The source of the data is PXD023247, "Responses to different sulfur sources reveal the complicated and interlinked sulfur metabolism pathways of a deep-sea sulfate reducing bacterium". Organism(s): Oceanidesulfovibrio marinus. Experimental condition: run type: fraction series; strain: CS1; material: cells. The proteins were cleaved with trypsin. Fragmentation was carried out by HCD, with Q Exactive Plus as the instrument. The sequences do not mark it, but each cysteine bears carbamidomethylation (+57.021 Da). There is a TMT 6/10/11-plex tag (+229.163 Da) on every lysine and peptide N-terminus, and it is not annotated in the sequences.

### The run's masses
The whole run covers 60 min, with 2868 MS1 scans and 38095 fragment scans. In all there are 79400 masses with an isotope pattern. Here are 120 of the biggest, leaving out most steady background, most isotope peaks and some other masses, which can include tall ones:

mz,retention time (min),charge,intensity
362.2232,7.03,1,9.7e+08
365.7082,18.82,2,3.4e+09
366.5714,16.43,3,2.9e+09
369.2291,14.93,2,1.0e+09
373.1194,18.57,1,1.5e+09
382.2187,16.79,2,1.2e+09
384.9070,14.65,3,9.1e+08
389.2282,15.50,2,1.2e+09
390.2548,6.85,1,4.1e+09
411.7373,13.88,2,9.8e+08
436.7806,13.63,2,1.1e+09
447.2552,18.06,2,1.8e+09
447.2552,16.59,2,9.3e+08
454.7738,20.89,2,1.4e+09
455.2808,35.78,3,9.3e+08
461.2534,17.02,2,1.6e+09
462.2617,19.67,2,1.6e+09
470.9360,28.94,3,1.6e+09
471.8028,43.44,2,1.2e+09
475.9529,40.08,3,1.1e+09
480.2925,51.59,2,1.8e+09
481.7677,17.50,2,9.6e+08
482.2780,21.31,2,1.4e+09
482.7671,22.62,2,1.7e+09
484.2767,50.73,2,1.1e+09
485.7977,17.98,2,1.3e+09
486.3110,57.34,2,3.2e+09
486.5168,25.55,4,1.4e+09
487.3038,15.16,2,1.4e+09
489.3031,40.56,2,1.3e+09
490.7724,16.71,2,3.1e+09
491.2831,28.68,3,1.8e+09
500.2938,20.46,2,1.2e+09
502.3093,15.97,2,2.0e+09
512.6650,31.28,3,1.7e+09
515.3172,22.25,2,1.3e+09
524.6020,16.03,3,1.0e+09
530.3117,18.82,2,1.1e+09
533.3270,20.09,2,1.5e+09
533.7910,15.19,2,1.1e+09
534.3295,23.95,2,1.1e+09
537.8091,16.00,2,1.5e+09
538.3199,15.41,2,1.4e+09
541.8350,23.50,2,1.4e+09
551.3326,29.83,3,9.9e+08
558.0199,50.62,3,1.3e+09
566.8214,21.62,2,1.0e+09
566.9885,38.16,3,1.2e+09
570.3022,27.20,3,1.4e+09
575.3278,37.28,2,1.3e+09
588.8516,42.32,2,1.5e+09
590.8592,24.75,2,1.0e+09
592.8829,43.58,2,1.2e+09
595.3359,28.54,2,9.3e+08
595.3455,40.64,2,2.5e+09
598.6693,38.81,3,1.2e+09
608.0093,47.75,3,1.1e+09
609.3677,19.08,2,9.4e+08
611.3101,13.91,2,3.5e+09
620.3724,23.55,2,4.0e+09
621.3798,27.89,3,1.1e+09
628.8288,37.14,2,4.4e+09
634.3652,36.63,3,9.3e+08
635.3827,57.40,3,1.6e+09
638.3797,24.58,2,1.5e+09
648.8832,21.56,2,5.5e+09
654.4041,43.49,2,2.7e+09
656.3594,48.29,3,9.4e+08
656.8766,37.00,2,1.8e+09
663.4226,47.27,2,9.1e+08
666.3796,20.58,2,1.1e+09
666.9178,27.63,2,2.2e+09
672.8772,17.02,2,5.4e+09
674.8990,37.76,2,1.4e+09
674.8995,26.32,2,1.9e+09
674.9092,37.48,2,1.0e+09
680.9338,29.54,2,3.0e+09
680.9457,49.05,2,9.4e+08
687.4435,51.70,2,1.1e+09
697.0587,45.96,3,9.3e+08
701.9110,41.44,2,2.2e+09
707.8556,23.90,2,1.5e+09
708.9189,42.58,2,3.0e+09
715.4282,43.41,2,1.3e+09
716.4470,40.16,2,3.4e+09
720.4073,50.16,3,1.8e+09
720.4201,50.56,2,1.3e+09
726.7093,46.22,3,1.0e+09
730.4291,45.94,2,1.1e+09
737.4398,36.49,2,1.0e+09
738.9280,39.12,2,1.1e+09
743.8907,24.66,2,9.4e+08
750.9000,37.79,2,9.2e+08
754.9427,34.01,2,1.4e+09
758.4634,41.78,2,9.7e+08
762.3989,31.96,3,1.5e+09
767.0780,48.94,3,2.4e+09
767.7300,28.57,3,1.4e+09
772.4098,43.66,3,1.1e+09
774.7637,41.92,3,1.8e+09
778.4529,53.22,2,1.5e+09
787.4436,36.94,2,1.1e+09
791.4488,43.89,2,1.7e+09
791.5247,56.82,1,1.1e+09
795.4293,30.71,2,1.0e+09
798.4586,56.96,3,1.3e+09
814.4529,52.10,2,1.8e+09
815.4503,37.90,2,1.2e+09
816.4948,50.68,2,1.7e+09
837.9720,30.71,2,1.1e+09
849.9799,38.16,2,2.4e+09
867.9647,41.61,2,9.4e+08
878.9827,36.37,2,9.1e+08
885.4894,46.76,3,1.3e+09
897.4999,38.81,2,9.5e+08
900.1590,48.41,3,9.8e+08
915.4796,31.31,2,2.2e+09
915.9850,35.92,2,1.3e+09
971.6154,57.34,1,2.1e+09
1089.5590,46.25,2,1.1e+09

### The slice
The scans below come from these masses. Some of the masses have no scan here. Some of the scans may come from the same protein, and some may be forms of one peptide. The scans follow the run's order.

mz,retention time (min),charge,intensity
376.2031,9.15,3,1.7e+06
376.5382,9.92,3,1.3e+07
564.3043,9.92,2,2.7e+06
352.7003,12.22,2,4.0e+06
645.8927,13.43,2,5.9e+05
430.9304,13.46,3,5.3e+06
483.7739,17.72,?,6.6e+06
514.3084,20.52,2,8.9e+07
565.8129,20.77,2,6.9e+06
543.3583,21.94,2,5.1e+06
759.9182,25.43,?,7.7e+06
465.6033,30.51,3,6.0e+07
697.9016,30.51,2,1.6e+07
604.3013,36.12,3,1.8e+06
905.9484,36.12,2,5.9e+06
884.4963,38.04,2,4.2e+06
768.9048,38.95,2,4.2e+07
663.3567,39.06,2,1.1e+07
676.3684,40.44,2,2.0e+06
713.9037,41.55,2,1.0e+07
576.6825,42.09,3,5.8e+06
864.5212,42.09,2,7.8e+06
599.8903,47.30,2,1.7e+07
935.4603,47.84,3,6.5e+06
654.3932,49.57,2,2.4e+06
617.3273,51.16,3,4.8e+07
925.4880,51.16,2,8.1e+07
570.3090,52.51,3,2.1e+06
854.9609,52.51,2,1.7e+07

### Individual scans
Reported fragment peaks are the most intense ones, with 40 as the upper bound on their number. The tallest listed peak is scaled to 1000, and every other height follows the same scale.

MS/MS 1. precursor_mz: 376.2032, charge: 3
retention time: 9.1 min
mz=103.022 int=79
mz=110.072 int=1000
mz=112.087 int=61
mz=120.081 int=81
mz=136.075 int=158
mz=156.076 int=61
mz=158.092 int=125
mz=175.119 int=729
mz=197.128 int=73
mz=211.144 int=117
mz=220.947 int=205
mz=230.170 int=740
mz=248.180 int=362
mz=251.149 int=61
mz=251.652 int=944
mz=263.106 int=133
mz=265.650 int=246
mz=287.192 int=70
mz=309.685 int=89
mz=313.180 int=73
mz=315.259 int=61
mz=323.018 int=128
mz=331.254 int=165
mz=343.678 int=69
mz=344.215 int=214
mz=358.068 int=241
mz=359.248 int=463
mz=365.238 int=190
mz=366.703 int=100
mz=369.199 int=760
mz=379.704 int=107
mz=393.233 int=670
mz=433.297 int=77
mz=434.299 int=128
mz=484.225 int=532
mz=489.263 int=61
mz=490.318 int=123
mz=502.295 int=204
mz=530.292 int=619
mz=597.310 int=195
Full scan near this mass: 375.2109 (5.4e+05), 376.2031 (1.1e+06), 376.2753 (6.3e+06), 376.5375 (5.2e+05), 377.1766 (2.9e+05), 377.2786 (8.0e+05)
Sequence: YHLDGHR
P(correct): 99%
Source protein: DNA helicase UvrD (E8L03_15535, A0ABX6NKU3)
What each peak is: 175.119 [y1], 369.199 [y3], 484.225 [y4], 597.310 [y5], 393.233 [b1], 530.292 [b2], 265.650 [b2(2+)], 379.704 [b4(2+)], 158.092 [y1-NH3], 365.238 [a1], 502.295 [a2], 251.149 [internal HL], 110.072 [H immonium], 112.087 [R-NH3 immonium], 136.075 [Y immonium], 230.170 [cleaved tag]

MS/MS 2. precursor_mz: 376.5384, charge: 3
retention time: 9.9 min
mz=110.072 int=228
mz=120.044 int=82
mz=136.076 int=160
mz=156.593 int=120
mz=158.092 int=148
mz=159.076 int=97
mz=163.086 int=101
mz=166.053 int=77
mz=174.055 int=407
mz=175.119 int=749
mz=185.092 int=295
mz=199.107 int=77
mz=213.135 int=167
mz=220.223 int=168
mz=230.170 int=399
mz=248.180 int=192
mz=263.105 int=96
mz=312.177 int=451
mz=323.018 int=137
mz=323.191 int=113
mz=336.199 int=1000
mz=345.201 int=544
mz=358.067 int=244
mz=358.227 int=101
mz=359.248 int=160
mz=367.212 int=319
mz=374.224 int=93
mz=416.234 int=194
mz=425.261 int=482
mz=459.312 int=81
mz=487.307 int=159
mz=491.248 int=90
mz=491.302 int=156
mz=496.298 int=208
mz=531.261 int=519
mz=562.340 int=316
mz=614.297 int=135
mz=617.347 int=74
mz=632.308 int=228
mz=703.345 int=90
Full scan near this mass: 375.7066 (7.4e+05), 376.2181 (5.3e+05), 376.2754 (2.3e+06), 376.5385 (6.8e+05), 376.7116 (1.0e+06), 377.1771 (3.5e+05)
Sequence: DADTALHR
P(correct): 99%
Source protein: EAL domain-containing protein (E8L03_16040, A0ABX6NKX1)
What each peak is: 175.119 [y1], 312.177 [y2], 156.593 [y2(2+)], 425.261 [y3], 213.135 [y3(2+)], 496.298 [y4], 345.201 [b1], 416.234 [b2], 531.261 [b3], 632.308 [b4], 703.345 [b5], 158.092 [y1-NH3], 614.297 [b4-H2O], 110.072 [H immonium], 230.170 [cleaved tag]

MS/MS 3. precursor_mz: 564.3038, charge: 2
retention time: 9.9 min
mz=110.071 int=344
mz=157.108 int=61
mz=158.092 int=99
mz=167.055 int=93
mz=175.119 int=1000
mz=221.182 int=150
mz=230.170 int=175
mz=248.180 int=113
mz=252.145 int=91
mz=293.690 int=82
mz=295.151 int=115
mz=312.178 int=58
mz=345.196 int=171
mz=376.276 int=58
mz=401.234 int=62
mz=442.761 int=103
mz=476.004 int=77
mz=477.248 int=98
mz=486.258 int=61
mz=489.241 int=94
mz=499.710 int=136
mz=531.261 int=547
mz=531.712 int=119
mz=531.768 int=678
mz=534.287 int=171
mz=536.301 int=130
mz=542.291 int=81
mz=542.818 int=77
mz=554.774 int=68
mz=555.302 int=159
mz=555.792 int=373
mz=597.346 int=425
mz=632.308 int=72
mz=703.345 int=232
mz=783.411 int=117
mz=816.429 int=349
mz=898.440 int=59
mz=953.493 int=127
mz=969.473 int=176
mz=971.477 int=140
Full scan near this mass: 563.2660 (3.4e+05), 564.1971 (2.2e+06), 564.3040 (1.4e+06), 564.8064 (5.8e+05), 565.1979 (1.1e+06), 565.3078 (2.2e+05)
Same neutral mass as scan 2, at another charge and at about the same time. Shared peaks include scan 2's b1, b3, b4, b5, y1 and y2.
Sequence: DADTALHR
P(correct): 99%
Source protein: EAL domain-containing protein (E8L03_16040, A0ABX6NKX1)
What each peak is: 175.119 [y1], 312.178 [y2], 597.346 [y5], 783.411 [y7], 345.196 [b1], 531.261 [b3], 632.308 [b4], 703.345 [b5], 816.429 [b6], 953.493 [b7], 477.248 [b7(2+)], 157.108 [y1-H2O], 158.092 [y1-NH3], 295.151 [y2-NH3], 555.302 [parent-H2O(2+)], 555.792 [parent-NH3(2+)], 110.071 [H immonium], 230.170 [cleaved tag]

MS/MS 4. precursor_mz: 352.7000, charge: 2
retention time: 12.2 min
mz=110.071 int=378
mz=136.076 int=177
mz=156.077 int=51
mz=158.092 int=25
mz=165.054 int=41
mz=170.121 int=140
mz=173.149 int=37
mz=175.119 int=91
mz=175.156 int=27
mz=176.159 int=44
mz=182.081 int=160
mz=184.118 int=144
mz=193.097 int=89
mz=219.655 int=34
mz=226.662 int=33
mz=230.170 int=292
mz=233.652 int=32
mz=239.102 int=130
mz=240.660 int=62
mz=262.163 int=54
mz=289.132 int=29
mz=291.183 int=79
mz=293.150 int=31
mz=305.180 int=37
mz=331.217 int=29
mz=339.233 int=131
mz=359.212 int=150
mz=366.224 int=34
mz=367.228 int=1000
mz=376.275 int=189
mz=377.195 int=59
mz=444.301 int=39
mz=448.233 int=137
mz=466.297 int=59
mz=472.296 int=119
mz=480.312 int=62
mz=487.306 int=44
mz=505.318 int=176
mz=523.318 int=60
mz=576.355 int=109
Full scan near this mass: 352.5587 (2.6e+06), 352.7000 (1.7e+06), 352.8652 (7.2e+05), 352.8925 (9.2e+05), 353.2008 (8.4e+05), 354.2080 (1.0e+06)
Sequence: unidentified

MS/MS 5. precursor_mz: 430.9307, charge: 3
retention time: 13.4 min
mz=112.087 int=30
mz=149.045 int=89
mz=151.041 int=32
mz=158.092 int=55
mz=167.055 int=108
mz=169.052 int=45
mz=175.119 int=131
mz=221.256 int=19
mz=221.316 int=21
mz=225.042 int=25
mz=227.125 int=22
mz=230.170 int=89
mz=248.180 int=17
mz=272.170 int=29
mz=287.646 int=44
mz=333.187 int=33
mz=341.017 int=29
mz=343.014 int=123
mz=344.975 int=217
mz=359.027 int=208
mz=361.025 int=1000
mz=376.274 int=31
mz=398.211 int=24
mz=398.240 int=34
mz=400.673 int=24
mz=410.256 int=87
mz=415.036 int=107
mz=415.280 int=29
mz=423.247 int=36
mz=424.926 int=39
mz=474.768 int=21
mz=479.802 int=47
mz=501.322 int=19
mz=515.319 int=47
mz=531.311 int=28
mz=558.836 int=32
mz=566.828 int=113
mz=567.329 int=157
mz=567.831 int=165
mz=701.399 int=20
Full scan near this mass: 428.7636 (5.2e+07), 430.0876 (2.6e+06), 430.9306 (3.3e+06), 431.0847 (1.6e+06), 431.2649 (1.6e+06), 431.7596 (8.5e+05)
Sequence: LKEEASR
P(correct): 90%
Source protein: Oligoendopeptidase F (E8L03_06265, A0ABX6ND75)
What each peak is: 175.119 [y1], 333.187 [y3], 474.768 [y6(2+)], 415.280 [b3(2+)], 479.802 [b4(2+)], 515.319 [b5(2+)], 558.836 [b6(2+)], 158.092 [y1-NH3], 424.926 [parent-H2O(3+)], 112.087 [R-NH3 immonium], 230.170 [cleaved tag]

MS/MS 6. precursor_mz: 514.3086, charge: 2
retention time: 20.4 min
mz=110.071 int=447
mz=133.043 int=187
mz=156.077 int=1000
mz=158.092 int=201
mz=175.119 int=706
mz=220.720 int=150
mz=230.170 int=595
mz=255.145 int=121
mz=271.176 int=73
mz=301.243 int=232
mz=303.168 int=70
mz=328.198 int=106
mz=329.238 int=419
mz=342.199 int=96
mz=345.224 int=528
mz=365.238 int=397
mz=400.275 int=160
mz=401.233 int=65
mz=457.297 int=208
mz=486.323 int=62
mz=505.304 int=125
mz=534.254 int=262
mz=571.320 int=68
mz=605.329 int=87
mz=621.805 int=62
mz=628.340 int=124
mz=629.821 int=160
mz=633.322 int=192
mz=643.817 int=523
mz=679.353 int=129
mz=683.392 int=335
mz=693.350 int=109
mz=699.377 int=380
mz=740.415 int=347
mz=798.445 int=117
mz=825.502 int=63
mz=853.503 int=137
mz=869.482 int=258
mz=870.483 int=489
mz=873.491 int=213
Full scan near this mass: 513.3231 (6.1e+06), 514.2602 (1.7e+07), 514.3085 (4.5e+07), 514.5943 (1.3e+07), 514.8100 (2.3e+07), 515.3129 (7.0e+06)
Sequence: VAGPEGLR
P(correct): 99%
Source protein: Ribose-5-phosphate isomerase A (rpiA, A0ABX6NJ92)
What each peak is: 175.119 [y1], 345.224 [y3], 571.320 [y5], 628.340 [y6], 699.377 [y7], 329.238 [b1], 400.275 [b2], 457.297 [b3], 683.392 [b5], 740.415 [b6], 853.503 [b7], 158.092 [y1-NH3], 271.176 [y2-NH3], 328.198 [y3-NH3], 301.243 [a1], 825.502 [a7], 505.304 [parent-H2O(2+)], 230.170 [cleaved tag]

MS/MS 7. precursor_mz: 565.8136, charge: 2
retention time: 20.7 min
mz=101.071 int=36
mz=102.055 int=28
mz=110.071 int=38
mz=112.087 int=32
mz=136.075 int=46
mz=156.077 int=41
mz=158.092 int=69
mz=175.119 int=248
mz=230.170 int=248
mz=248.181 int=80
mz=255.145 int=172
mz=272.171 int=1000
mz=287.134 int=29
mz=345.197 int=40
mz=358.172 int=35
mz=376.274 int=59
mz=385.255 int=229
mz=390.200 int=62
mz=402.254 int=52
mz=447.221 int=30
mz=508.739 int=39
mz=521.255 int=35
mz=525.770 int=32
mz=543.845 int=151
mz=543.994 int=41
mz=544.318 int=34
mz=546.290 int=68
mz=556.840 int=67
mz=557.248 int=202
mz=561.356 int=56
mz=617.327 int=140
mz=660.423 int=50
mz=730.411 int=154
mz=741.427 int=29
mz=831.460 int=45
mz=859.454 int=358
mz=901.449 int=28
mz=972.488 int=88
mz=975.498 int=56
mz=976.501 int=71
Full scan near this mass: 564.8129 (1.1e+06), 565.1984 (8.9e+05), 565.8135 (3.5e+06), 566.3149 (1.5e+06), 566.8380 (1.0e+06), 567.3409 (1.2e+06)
Sequence: CGVALEPR
P(correct): 99%
Source protein: DNA helicase UvrD (E8L03_15535, A0ABX6NKU3)
What each peak is: 175.119 [y1], 272.171 [y2], 741.427 [y7], 390.200 [b1], 447.221 [b2], 546.290 [b3], 617.327 [b4], 730.411 [b5], 859.454 [b6], 158.092 [y1-NH3], 255.145 [y2-NH3], 831.460 [a6], 102.055 [E immonium], 112.087 [R-NH3 immonium], 230.170 [cleaved tag]

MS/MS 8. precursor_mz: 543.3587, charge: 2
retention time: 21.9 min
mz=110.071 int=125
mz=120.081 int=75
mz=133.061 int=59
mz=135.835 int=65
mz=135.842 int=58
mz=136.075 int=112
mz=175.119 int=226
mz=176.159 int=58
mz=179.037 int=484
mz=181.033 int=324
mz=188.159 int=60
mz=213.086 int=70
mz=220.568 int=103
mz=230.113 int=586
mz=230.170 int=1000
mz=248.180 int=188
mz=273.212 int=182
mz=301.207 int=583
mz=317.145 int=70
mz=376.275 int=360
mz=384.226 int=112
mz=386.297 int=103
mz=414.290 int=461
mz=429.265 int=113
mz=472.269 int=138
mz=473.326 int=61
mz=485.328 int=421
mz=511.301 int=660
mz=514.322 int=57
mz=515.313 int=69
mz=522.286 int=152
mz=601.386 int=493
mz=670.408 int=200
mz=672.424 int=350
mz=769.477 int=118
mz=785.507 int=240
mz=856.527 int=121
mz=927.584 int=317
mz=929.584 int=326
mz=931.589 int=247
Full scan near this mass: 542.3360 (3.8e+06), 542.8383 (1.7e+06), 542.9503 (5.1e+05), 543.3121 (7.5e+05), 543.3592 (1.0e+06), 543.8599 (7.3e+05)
Sequence: ALAGPAK
P(correct): 90%
Source protein: Oligoendopeptidase F (E8L03_06265, A0ABX6ND75)
What each peak is: 376.275 [y1], 601.386 [y4], 672.424 [y5], 785.507 [y6], 301.207 [b1], 414.290 [b2], 485.328 [b3], 273.212 [a1], 386.297 [a2], 230.170 [cleaved tag]

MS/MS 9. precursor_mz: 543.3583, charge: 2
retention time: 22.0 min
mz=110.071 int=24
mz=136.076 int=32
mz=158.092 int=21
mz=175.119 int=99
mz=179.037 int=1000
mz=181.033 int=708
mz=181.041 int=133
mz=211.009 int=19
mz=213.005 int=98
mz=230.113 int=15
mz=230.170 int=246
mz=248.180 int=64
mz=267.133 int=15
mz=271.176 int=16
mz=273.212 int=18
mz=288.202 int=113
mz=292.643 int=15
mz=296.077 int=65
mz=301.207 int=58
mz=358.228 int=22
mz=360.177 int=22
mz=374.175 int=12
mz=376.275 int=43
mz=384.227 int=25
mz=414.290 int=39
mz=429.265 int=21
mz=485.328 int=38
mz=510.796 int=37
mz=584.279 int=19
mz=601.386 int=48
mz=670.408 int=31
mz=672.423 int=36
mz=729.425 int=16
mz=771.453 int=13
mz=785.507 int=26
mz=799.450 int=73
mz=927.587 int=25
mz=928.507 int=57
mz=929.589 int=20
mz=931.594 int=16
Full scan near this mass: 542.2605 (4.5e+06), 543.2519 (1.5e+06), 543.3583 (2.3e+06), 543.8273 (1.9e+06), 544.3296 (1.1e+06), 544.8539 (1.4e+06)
Same precursor as scan 8 and at about the same time. Recurring here: scan 8's b1, b2, b3, y1, y4, y5 and y6.
Sequence: ALAGPAK
P(correct): 90%
Source protein: Oligoendopeptidase F (E8L03_06265, A0ABX6ND75)
What each peak is: 376.275 [y1], 601.386 [y4], 672.423 [y5], 785.507 [y6], 301.207 [b1], 414.290 [b2], 485.328 [b3], 273.212 [a1], 230.170 [cleaved tag]

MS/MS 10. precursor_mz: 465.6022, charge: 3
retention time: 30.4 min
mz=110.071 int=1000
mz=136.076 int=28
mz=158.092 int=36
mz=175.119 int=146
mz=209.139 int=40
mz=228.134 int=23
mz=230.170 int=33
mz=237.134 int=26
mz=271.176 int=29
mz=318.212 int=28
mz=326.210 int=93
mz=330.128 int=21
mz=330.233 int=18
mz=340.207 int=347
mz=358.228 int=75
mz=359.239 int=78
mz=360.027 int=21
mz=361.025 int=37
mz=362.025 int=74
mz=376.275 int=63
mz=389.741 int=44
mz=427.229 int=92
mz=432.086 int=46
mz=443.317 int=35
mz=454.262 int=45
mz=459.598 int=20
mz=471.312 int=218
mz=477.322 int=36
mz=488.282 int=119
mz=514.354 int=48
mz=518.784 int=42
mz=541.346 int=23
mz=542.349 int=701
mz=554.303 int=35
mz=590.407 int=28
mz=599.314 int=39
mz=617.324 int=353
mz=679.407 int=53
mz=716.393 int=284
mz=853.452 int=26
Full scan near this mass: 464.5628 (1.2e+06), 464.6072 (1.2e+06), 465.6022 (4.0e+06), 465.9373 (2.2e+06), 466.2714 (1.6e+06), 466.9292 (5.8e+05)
Sequence: GALAHVEEALR
P(correct): 99%
Source protein: DNA helicase UvrD (E8L03_15535, A0ABX6NKU3)
What each peak is: 175.119 [y1], 359.239 [y3], 488.282 [y4], 617.324 [y5], 716.393 [y6], 853.452 [y7], 427.229 [y7(2+)], 358.228 [b2], 471.312 [b3], 542.349 [b4], 679.407 [b5], 340.207 [b5(2+)], 389.741 [b6(2+)], 454.262 [b7(2+)], 518.784 [b8(2+)], 554.303 [b9(2+)], 158.092 [y1-NH3], 271.176 [y2-NH3], 599.314 [y5-H2O], 330.233 [a2], 443.317 [a3], 514.354 [a4], 459.598 [parent-H2O(3+)], 209.139 [internal HV-CO], 237.134 [internal HV], 330.128 [internal EEA], 110.071 [H immonium], 230.170 [cleaved tag]

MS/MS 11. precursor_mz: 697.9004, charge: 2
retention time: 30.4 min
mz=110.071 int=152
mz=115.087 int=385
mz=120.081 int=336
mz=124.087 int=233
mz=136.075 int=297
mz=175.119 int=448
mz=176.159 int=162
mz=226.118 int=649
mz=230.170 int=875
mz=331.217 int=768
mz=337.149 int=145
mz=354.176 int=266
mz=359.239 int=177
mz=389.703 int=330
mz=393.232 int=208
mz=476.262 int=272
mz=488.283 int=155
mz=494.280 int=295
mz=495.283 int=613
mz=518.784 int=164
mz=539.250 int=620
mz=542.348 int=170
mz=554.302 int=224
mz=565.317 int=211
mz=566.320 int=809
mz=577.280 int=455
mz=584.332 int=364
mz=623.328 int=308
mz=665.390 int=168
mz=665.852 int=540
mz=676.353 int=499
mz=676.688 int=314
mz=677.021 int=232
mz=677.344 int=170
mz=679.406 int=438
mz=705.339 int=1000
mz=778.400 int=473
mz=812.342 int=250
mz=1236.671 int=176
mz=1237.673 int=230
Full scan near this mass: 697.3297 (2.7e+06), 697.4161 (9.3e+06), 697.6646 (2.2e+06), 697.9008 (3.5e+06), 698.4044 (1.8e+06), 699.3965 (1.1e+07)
The same neutral mass as scan 10, in a different charge state and at about the same time. Shared peaks include that scan's b4, b5, b8(2+), b9(2+), y1, y3 and y4.
Sequence: GALAHVEEALR
P(correct): 90%
Source protein: DNA helicase UvrD (E8L03_15535, A0ABX6NKU3)
What each peak is: 175.119 [y1], 359.239 [y3], 488.283 [y4], 542.348 [b4], 679.406 [b5], 518.784 [b8(2+)], 554.302 [b9(2+)], 110.071 [H immonium], 230.170 [cleaved tag]

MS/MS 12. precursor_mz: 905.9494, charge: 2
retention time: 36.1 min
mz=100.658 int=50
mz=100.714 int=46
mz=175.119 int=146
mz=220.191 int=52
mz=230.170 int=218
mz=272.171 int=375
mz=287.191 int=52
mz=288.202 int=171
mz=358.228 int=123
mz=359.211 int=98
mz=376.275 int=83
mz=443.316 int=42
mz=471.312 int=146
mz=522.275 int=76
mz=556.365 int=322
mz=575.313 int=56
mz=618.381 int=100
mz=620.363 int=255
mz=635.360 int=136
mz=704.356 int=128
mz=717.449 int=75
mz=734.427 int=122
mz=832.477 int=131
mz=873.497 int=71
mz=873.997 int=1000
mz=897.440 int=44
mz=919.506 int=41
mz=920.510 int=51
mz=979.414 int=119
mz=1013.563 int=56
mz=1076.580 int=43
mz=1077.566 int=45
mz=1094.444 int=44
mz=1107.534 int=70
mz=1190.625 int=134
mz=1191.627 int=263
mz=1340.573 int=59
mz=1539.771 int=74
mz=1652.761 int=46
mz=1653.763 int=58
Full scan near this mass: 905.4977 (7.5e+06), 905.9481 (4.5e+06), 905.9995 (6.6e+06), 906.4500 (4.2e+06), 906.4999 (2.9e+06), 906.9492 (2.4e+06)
Sequence: GAIFVDCDETGELR
P(correct): 99%
Source protein: EAL domain-containing protein (E8L03_16040, A0ABX6NKX1)
What each peak is: 175.119 [y1], 288.202 [y2], 575.313 [y5], 704.356 [y6], 979.414 [y8], 1094.444 [y9], 1340.573 [y11], 287.191 [b1], 358.228 [b2], 471.312 [b3], 618.381 [b4], 717.449 [b5], 832.477 [b6], 1107.534 [b8], 443.316 [a3], 897.440 [parent-NH3(2+)], 230.170 [cleaved tag]
Likely co-fragmented peptide: EYLVGQGVDPM[+15.9949]K, charge 2, m/z 905.49; its peaks: 376.275 [y1], 522.275 [b2], 620.363 [y3], 635.360 [b3], 734.427 [b4], 919.506 [b6], 1190.625 [b9]

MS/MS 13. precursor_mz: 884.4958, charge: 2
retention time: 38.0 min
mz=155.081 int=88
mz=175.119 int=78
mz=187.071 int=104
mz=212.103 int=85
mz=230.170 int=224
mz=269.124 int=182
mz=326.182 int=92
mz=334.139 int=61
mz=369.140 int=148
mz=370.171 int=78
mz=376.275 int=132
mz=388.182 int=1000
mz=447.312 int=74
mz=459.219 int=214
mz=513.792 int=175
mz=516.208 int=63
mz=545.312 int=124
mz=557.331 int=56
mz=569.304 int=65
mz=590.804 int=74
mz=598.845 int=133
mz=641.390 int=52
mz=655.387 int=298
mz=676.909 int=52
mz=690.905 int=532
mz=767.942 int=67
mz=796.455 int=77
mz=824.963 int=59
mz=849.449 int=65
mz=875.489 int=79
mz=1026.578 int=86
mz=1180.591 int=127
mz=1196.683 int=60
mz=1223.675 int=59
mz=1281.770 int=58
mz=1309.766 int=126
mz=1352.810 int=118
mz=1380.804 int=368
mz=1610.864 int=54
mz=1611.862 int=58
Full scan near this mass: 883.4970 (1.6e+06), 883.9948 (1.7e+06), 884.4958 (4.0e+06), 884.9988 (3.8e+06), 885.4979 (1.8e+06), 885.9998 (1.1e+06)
Sequence: SIDRPIDVALAPGGGT
P(correct): 99%
Source protein: LemA family protein (E8L03_19930, A0ABX6NK40)
What each peak is: 388.182 [y5], 459.219 [y6], 1223.675 [y13], 545.312 [b3], 1026.578 [b7], 1196.683 [b9], 598.845 [b9(2+)], 1309.766 [b10], 655.387 [b10(2+)], 1380.804 [b11], 690.905 [b11(2+)], 767.942 [b13(2+)], 796.455 [b14(2+)], 824.963 [b15(2+)], 370.171 [y5-H2O], 1281.770 [a10], 1352.810 [a11], 875.489 [parent-H2O(2+)], 155.081 [internal PG], 212.103 [internal PGG], 269.124 [internal PGGG], 230.170 [cleaved tag]

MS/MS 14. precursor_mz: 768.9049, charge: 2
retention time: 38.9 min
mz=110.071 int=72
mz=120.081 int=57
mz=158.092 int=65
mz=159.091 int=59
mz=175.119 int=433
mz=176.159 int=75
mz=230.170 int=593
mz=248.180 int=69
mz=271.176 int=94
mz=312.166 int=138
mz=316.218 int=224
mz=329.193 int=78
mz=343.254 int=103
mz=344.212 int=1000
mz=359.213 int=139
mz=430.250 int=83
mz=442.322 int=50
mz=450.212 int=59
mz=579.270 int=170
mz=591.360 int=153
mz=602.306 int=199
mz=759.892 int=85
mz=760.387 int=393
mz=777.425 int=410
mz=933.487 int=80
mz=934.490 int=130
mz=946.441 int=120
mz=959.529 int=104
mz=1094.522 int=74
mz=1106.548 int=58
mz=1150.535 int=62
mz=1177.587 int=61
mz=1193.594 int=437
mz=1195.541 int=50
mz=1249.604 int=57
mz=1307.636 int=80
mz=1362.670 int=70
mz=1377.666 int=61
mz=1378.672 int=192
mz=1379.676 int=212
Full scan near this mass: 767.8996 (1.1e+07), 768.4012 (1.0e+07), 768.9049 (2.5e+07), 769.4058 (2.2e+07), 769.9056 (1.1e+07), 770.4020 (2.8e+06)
Sequence: NPGFDGEFGVIR
P(correct): 99%
Source protein: DNA helicase UvrD (E8L03_15535, A0ABX6NKU3)
What each peak is: 175.119 [y1], 591.360 [y5], 777.425 [y7], 1193.594 [y11], 344.212 [b1], 760.387 [b5], 946.441 [b7], 1150.535 [b9], 1249.604 [b10], 158.092 [y1-NH3], 271.176 [y2-NH3], 316.218 [a1], 759.892 [parent-H2O(2+)], 120.081 [F immonium], 230.170 [cleaved tag]

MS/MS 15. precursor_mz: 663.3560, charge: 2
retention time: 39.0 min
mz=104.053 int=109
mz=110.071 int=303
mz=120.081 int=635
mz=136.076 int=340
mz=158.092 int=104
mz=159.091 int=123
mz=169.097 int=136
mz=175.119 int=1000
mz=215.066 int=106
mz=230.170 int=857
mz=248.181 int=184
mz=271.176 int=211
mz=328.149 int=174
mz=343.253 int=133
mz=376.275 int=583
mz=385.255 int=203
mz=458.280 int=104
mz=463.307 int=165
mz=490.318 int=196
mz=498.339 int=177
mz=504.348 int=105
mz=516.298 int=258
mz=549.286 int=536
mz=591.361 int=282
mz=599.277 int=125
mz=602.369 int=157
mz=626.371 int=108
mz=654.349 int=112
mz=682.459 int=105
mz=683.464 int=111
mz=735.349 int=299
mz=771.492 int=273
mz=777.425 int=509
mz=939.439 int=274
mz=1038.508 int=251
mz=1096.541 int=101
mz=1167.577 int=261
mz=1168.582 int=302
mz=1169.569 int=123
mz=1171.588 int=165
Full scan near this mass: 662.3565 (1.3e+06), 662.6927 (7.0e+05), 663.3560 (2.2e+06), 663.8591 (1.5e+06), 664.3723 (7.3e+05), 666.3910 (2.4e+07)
Relative to scan 14, the neutral mass is about 211.10 Da lighter. Recurring here: that scan's y1, y5 and y7. Moved by the same mass: that scan's b5 to 549.286 (b3 here), b7 to 735.349 (b5 here), b9 to 939.439 (b7 here), b10 to 1038.508 (b8 here).
Sequence: GFDGEFGVIR
P(correct): 99%
Source protein: DNA helicase UvrD (E8L03_15535, A0ABX6NKU3)
What each peak is: 175.119 [y1], 591.361 [y5], 777.425 [y7], 549.286 [b3], 735.349 [b5], 939.439 [b7], 1038.508 [b8], 158.092 [y1-NH3], 271.176 [y2-NH3], 654.349 [parent-H2O(2+)], 120.081 [F immonium], 230.170 [cleaved tag]

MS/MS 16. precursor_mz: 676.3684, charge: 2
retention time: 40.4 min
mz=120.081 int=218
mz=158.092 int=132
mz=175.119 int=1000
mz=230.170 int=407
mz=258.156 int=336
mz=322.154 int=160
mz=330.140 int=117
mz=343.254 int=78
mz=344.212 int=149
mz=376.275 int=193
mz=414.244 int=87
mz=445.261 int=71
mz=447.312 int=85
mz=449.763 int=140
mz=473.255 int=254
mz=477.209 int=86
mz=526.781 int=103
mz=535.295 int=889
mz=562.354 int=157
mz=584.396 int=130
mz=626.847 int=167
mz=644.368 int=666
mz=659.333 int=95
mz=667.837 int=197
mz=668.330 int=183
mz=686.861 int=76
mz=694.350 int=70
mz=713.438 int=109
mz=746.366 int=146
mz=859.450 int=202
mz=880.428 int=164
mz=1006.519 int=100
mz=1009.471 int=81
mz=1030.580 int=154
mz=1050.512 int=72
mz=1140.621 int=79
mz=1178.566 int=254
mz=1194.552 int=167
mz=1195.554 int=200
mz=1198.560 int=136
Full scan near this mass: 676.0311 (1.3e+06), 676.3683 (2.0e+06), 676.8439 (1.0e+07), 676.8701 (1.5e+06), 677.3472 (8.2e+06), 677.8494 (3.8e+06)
Sequence: LMQLVTDM[+15.9949]R
P(correct): 90%
Source protein: EAL domain-containing protein (E8L03_16040, A0ABX6NKX1)
What each peak is: 175.119 [y1], 322.154 [y2], 1009.471 [y8], 343.254 [b1], 1030.580 [b7], 158.092 [y1-NH3], 258.156 [y2-CH4SO], 644.368 [parent-CH4SO(2+)], 230.170 [cleaved tag]

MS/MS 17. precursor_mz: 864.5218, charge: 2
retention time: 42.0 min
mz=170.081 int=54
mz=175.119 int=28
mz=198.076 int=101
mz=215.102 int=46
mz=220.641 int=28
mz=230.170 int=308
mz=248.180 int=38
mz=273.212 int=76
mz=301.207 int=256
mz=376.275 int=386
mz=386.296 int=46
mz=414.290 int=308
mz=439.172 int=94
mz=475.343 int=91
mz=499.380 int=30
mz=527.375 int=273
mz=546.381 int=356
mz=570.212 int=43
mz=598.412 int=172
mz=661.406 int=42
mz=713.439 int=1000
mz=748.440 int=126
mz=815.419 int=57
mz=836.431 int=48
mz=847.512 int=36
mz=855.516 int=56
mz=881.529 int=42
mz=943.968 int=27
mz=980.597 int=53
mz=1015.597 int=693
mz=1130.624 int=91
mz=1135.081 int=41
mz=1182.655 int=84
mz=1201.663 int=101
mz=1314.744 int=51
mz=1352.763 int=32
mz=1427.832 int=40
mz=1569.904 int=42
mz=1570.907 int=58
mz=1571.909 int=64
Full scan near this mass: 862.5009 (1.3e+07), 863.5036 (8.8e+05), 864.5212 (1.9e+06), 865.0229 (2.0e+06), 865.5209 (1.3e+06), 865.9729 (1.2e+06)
Sequence: ALLADPAVSDAVK
P(correct): 99%
Source protein: Oligoendopeptidase F (E8L03_06265, A0ABX6ND75)
What each peak is: 376.275 [y1], 475.343 [y2], 546.381 [y3], 661.406 [y4], 748.440 [y5], 847.512 [y6], 1015.597 [y8], 1130.624 [y9], 1201.663 [y10], 1314.744 [y11], 1427.832 [y12], 301.207 [b1], 414.290 [b2], 527.375 [b3], 598.412 [b4], 713.439 [b5], 881.529 [b7], 980.597 [b8], 1182.655 [b10], 1352.763 [b12], 273.212 [a1], 386.296 [a2], 499.380 [a3], 855.516 [parent-H2O(2+)], 230.170 [cleaved tag]

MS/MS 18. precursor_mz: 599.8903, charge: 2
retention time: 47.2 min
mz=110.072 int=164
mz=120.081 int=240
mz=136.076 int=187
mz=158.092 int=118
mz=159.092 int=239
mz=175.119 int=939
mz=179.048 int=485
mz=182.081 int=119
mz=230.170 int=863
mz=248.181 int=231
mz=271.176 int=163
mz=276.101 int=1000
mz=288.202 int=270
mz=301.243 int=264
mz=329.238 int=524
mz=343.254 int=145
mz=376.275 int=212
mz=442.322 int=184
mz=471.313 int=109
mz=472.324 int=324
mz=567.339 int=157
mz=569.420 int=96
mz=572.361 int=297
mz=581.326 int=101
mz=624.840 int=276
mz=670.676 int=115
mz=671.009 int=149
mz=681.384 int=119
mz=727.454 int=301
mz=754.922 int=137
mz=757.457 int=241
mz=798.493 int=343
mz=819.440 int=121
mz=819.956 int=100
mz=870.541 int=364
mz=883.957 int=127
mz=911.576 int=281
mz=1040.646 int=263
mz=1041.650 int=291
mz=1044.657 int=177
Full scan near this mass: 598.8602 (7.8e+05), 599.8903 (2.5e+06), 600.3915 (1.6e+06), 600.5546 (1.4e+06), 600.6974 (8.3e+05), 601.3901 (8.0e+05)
Sequence: VIGVEALIR
P(correct): 99%
Source protein: EAL domain-containing protein (E8L03_16040, A0ABX6NKX1)
What each peak is: 175.119 [y1], 288.202 [y2], 472.324 [y4], 757.457 [y7], 870.541 [y8], 329.238 [b1], 442.322 [b2], 727.454 [b5], 798.493 [b6], 911.576 [b7], 158.092 [y1-NH3], 271.176 [y2-NH3], 301.243 [a1], 230.170 [cleaved tag]

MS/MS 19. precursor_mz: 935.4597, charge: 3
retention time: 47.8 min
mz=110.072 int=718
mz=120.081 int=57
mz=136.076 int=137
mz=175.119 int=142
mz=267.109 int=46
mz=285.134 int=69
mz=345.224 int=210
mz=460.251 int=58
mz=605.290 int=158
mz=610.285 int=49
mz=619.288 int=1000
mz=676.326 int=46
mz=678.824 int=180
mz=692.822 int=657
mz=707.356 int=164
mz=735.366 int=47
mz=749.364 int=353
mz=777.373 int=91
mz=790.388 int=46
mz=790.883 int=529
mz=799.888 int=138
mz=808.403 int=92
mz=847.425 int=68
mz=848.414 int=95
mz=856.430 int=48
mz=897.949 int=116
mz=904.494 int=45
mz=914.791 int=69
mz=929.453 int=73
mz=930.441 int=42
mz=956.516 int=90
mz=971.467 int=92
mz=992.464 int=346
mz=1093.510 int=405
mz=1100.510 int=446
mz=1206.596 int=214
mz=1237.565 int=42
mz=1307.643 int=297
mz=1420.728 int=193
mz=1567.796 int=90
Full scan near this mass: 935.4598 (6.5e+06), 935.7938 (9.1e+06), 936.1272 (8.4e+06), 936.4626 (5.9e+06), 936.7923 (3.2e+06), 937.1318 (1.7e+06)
Sequence: GGFTDTYEHFLTLTGSATSEDAVR
P(correct): 99%
Source protein: Oligoendopeptidase F (E8L03_06265, A0ABX6ND75)
What each peak is: 175.119 [y1], 345.224 [y3], 460.251 [y4], 676.326 [y6], 777.373 [y7], 848.414 [y8], 992.464 [y10], 1093.510 [y11], 1206.596 [y12], 1307.643 [y13], 1420.728 [y14], 1567.796 [y15], 707.356 [b5], 808.403 [b6], 971.467 [b7], 1100.510 [b8], 1237.565 [b9], 619.288 [b9(2+)], 692.822 [b10(2+)], 749.364 [b11(2+)], 799.888 [b12(2+)], 856.430 [b13(2+)], 790.388 [b6-H2O], 610.285 [b9-H2O(2+)], 790.883 [b12-H2O(2+)], 847.425 [b13-H2O(2+)], 897.949 [b14-H2O(2+)], 929.453 [parent-H2O(3+)], 267.109 [internal EH], 285.134 [internal HF], 110.072 [H immonium], 120.081 [F immonium], 136.076 [Y immonium]

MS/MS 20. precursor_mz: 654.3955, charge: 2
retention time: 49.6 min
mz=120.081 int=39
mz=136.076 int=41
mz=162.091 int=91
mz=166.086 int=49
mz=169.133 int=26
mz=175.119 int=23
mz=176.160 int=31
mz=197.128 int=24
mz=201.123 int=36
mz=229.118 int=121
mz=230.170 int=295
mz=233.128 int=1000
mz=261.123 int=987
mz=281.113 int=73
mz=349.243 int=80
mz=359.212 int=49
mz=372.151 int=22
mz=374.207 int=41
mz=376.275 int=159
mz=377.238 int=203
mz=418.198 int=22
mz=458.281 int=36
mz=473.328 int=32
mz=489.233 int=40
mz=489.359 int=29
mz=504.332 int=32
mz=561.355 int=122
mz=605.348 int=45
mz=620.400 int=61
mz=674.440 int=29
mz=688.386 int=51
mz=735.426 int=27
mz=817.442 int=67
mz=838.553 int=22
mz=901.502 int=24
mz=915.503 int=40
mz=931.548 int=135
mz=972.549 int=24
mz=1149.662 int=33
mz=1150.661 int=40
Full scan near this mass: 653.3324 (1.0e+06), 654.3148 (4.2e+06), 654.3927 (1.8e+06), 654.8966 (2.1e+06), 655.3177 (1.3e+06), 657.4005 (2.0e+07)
Sequence: FPVDMLK
P(correct): 99%
Source protein: EAL domain-containing protein (E8L03_16040, A0ABX6NKX1)
What each peak is: 376.275 [y1], 489.359 [y2], 620.400 [y3], 735.426 [y4], 931.548 [y6], 377.238 [b1], 688.386 [b4], 359.212 [y4-H2O(2+)], 349.243 [a1], 120.081 [F immonium], 230.170 [cleaved tag]

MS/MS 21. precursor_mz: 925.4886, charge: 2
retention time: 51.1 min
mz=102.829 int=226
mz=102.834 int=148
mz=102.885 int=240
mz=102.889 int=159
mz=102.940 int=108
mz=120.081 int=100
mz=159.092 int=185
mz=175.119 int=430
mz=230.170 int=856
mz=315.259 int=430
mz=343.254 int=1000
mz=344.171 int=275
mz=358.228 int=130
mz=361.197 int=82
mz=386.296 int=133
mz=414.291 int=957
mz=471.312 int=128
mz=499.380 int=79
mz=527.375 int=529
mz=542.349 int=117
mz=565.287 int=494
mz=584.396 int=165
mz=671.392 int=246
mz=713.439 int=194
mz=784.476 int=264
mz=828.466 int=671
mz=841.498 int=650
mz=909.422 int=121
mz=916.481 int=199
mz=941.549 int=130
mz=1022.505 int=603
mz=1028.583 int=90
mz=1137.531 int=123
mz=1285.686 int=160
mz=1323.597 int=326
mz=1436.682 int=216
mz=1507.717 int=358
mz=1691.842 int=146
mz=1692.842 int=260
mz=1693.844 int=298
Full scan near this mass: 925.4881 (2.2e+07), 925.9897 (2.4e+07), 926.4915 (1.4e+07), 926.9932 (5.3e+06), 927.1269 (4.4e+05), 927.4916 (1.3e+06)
Sequence: LALGEDLSQEGFWR
P(correct): 99%
Source protein: Oligoendopeptidase F (E8L03_06265, A0ABX6ND75)
What each peak is: 175.119 [y1], 361.197 [y2], 565.287 [y4], 909.422 [y7], 1022.505 [y8], 1137.531 [y9], 1323.597 [y11], 1436.682 [y12], 1507.717 [y13], 343.254 [b1], 414.291 [b2], 527.375 [b3], 584.396 [b4], 713.439 [b5], 828.466 [b6], 941.549 [b7], 1028.583 [b8], 1285.686 [b10], 344.171 [y2-NH3], 315.259 [a1], 386.296 [a2], 499.380 [a3], 916.481 [parent-H2O(2+)], 120.081 [F immonium], 159.092 [W immonium], 230.170 [cleaved tag]

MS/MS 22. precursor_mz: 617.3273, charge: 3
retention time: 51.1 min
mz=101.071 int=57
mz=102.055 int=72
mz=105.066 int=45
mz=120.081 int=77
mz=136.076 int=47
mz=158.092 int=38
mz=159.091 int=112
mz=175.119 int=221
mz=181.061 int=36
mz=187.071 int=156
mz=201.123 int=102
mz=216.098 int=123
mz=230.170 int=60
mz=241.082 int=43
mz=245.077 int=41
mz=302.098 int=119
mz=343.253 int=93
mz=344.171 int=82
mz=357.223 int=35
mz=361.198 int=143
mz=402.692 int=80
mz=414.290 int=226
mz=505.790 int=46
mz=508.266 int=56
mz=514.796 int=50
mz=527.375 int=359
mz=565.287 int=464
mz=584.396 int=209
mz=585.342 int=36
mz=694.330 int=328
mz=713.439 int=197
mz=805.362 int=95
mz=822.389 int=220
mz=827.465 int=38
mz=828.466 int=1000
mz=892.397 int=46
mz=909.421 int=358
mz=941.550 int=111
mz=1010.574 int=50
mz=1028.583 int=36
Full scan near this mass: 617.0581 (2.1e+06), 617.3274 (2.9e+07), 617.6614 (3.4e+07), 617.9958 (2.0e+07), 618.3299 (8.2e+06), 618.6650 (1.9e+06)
The same neutral mass as scan 21, at another charge and at about the same time. Shared peaks include scan 21's b5, b6, b7, b8, y1, y2, y4 and y7.
Sequence: LALGEDLSQEGFWR
P(correct): 99%
Source protein: Oligoendopeptidase F (E8L03_06265, A0ABX6ND75)
What each peak is: 175.119 [y1], 361.198 [y2], 508.266 [y3], 565.287 [y4], 694.330 [y5], 822.389 [y6], 909.421 [y7], 343.253 [b1], 414.290 [b2], 527.375 [b3], 584.396 [b4], 713.439 [b5], 828.466 [b6], 941.550 [b7], 1028.583 [b8], 158.092 [y1-NH3], 344.171 [y2-NH3], 805.362 [y6-NH3], 402.692 [y6-H2O(2+)], 892.397 [y7-NH3], 1010.574 [b8-H2O], 187.071 [internal GE], 201.123 [internal LS], 216.098 [internal SQ], 245.077 [internal ED], 302.098 [internal GED], 101.071 [Q immonium], 102.055 [E immonium], 120.081 [F immonium], 159.091 [W immonium], 230.170 [cleaved tag]

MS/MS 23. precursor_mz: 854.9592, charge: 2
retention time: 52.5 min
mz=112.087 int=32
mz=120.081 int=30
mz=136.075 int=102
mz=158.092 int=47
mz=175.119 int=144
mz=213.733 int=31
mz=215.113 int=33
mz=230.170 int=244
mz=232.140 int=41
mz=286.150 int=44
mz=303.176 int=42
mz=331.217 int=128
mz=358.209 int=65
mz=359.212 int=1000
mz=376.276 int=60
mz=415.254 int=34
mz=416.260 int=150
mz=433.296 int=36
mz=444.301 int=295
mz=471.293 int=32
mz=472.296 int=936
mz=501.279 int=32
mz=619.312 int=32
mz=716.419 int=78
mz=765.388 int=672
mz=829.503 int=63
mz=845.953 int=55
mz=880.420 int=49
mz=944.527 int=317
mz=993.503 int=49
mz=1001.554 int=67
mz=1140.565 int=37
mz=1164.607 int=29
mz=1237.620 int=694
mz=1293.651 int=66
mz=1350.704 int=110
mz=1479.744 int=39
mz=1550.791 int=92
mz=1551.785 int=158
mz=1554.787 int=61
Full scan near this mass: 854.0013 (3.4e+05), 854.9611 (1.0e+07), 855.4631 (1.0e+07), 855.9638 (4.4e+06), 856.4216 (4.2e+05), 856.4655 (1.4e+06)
Sequence: EIPFLDGYELAGR
P(correct): 99%
Source protein: DNA helicase UvrD (E8L03_15535, A0ABX6NKU3)
What each peak is: 175.119 [y1], 232.140 [y2], 303.176 [y3], 416.260 [y4], 765.388 [y7], 880.420 [y8], 993.503 [y9], 1140.565 [y10], 1237.620 [y11], 619.312 [y11(2+)], 1350.704 [y12], 359.212 [b1], 472.296 [b2], 716.419 [b4], 829.503 [b5], 944.527 [b6], 1001.554 [b7], 1164.607 [b8], 1293.651 [b9], 158.092 [y1-NH3], 215.113 [y2-NH3], 286.150 [y3-NH3], 331.217 [a1], 444.301 [a2], 845.953 [parent-H2O(2+)], 358.209 [internal IPF], 471.293 [internal IPFL], 112.087 [R-NH3 immonium], 120.081 [F immonium], 136.075 [Y immonium], 230.170 [cleaved tag]

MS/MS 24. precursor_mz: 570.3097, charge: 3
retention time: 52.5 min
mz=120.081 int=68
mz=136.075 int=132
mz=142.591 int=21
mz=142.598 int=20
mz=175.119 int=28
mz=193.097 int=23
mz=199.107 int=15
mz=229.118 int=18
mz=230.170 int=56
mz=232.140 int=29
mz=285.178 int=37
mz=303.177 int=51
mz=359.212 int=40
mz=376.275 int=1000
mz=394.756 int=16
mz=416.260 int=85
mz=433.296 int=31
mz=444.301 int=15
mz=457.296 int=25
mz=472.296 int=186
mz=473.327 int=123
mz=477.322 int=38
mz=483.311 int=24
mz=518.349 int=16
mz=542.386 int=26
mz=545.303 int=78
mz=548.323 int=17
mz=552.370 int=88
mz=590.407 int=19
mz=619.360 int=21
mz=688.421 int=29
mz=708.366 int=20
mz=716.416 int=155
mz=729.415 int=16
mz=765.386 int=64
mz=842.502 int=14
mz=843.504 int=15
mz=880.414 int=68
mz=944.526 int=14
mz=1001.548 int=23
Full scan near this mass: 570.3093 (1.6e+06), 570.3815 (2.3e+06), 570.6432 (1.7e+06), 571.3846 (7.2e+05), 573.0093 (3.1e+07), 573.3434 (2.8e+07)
The same neutral mass as scan 23, in a different charge state and at about the same time. Recurring here: scan 23's b6, b7, y1, y2, y3, y4, y7 and y8.
Sequence: EIPFLDGYELAGR
P(correct): 99%
Source protein: DNA helicase UvrD (E8L03_15535, A0ABX6NKU3)
What each peak is: 175.119 [y1], 232.140 [y2], 303.177 [y3], 416.260 [y4], 545.303 [y5], 708.366 [y6], 765.386 [y7], 880.414 [y8], 359.212 [b1], 472.296 [b2], 716.416 [b4], 944.526 [b6], 1001.548 [b7], 444.301 [a2], 688.421 [a4], 120.081 [F immonium], 136.075 [Y immonium], 230.170 [cleaved tag]

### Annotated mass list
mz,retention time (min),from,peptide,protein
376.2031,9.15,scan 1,YHLDGHR,DNA helicase UvrD (A0ABX6NKU3)
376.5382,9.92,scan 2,DADTALHR,EAL domain-containing protein (A0ABX6NKX1)
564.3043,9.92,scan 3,DADTALHR,EAL domain-containing protein (A0ABX6NKX1)
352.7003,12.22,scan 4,unknown,-
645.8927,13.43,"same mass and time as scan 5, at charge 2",LKEEASR,Oligoendopeptidase F (A0ABX6ND75)
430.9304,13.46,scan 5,LKEEASR,Oligoendopeptidase F (A0ABX6ND75)
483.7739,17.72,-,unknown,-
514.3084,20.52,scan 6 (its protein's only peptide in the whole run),VAGPEGLR,rpiA (rests on one peptide)
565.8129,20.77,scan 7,CGVALEPR,DNA helicase UvrD (A0ABX6NKU3)
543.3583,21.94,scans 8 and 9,ALAGPAK,Oligoendopeptidase F (A0ABX6ND75)
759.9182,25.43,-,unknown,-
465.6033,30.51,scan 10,GALAHVEEALR,DNA helicase UvrD (A0ABX6NKU3)
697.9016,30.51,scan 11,GALAHVEEALR,DNA helicase UvrD (A0ABX6NKU3)
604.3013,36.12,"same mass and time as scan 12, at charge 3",GAIFVDCDETGELR,EAL domain-containing protein (A0ABX6NKX1)
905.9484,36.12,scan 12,GAIFVDCDETGELR,EAL domain-containing protein (A0ABX6NKX1)
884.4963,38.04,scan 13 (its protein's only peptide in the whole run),SIDRPIDVALAPGGGT,LemA family protein (A0ABX6NK40) (rests on one peptide)
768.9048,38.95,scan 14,NPGFDGEFGVIR,DNA helicase UvrD (A0ABX6NKU3)
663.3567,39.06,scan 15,GFDGEFGVIR,DNA helicase UvrD (A0ABX6NKU3)
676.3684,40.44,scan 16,LMQLVTDM[+15.9949]R,EAL domain-containing protein (A0ABX6NKX1)
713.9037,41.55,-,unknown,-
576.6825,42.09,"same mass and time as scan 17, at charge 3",ALLADPAVSDAVK,Oligoendopeptidase F (A0ABX6ND75)
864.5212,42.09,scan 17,ALLADPAVSDAVK,Oligoendopeptidase F (A0ABX6ND75)
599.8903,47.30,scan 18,VIGVEALIR,EAL domain-containing protein (A0ABX6NKX1)
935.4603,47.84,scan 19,GGFTDTYEHFLTLTGSATSEDAVR,Oligoendopeptidase F (A0ABX6ND75)
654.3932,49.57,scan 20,FPVDMLK,EAL domain-containing protein (A0ABX6NKX1)
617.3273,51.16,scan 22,LALGEDLSQEGFWR,Oligoendopeptidase F (A0ABX6ND75)
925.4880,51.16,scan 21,LALGEDLSQEGFWR,Oligoendopeptidase F (A0ABX6ND75)
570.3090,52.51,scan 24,EIPFLDGYELAGR,DNA helicase UvrD (A0ABX6NKU3)
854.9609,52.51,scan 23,EIPFLDGYELAGR,DNA helicase UvrD (A0ABX6NKU3)

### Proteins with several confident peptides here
- Scans 1, 7, 10, 11, 14, 15, 23 and 24: 6 peptides of DNA helicase UvrD (E8L03_15535, A0ABX6NKU3). These scans cover residues 77-89, 276-282, 284-291, 404-415 and 722-732 of its 1097 residues.
- Scans 2, 3, 12, 16, 18 and 20: 5 peptides of EAL domain-containing protein (E8L03_16040, A0ABX6NKX1). These scans cover residues 244-257, 630-637, 660-668, 691-699 and 831-837 of its 920 residues.
- Scans 5, 8, 9, 17, 19, 21 and 22: 5 peptides of Oligoendopeptidase F (E8L03_06265, A0ABX6ND75). These scans cover residues 139-145, 425-437, 542-579 and 581-587 of its 599 residues.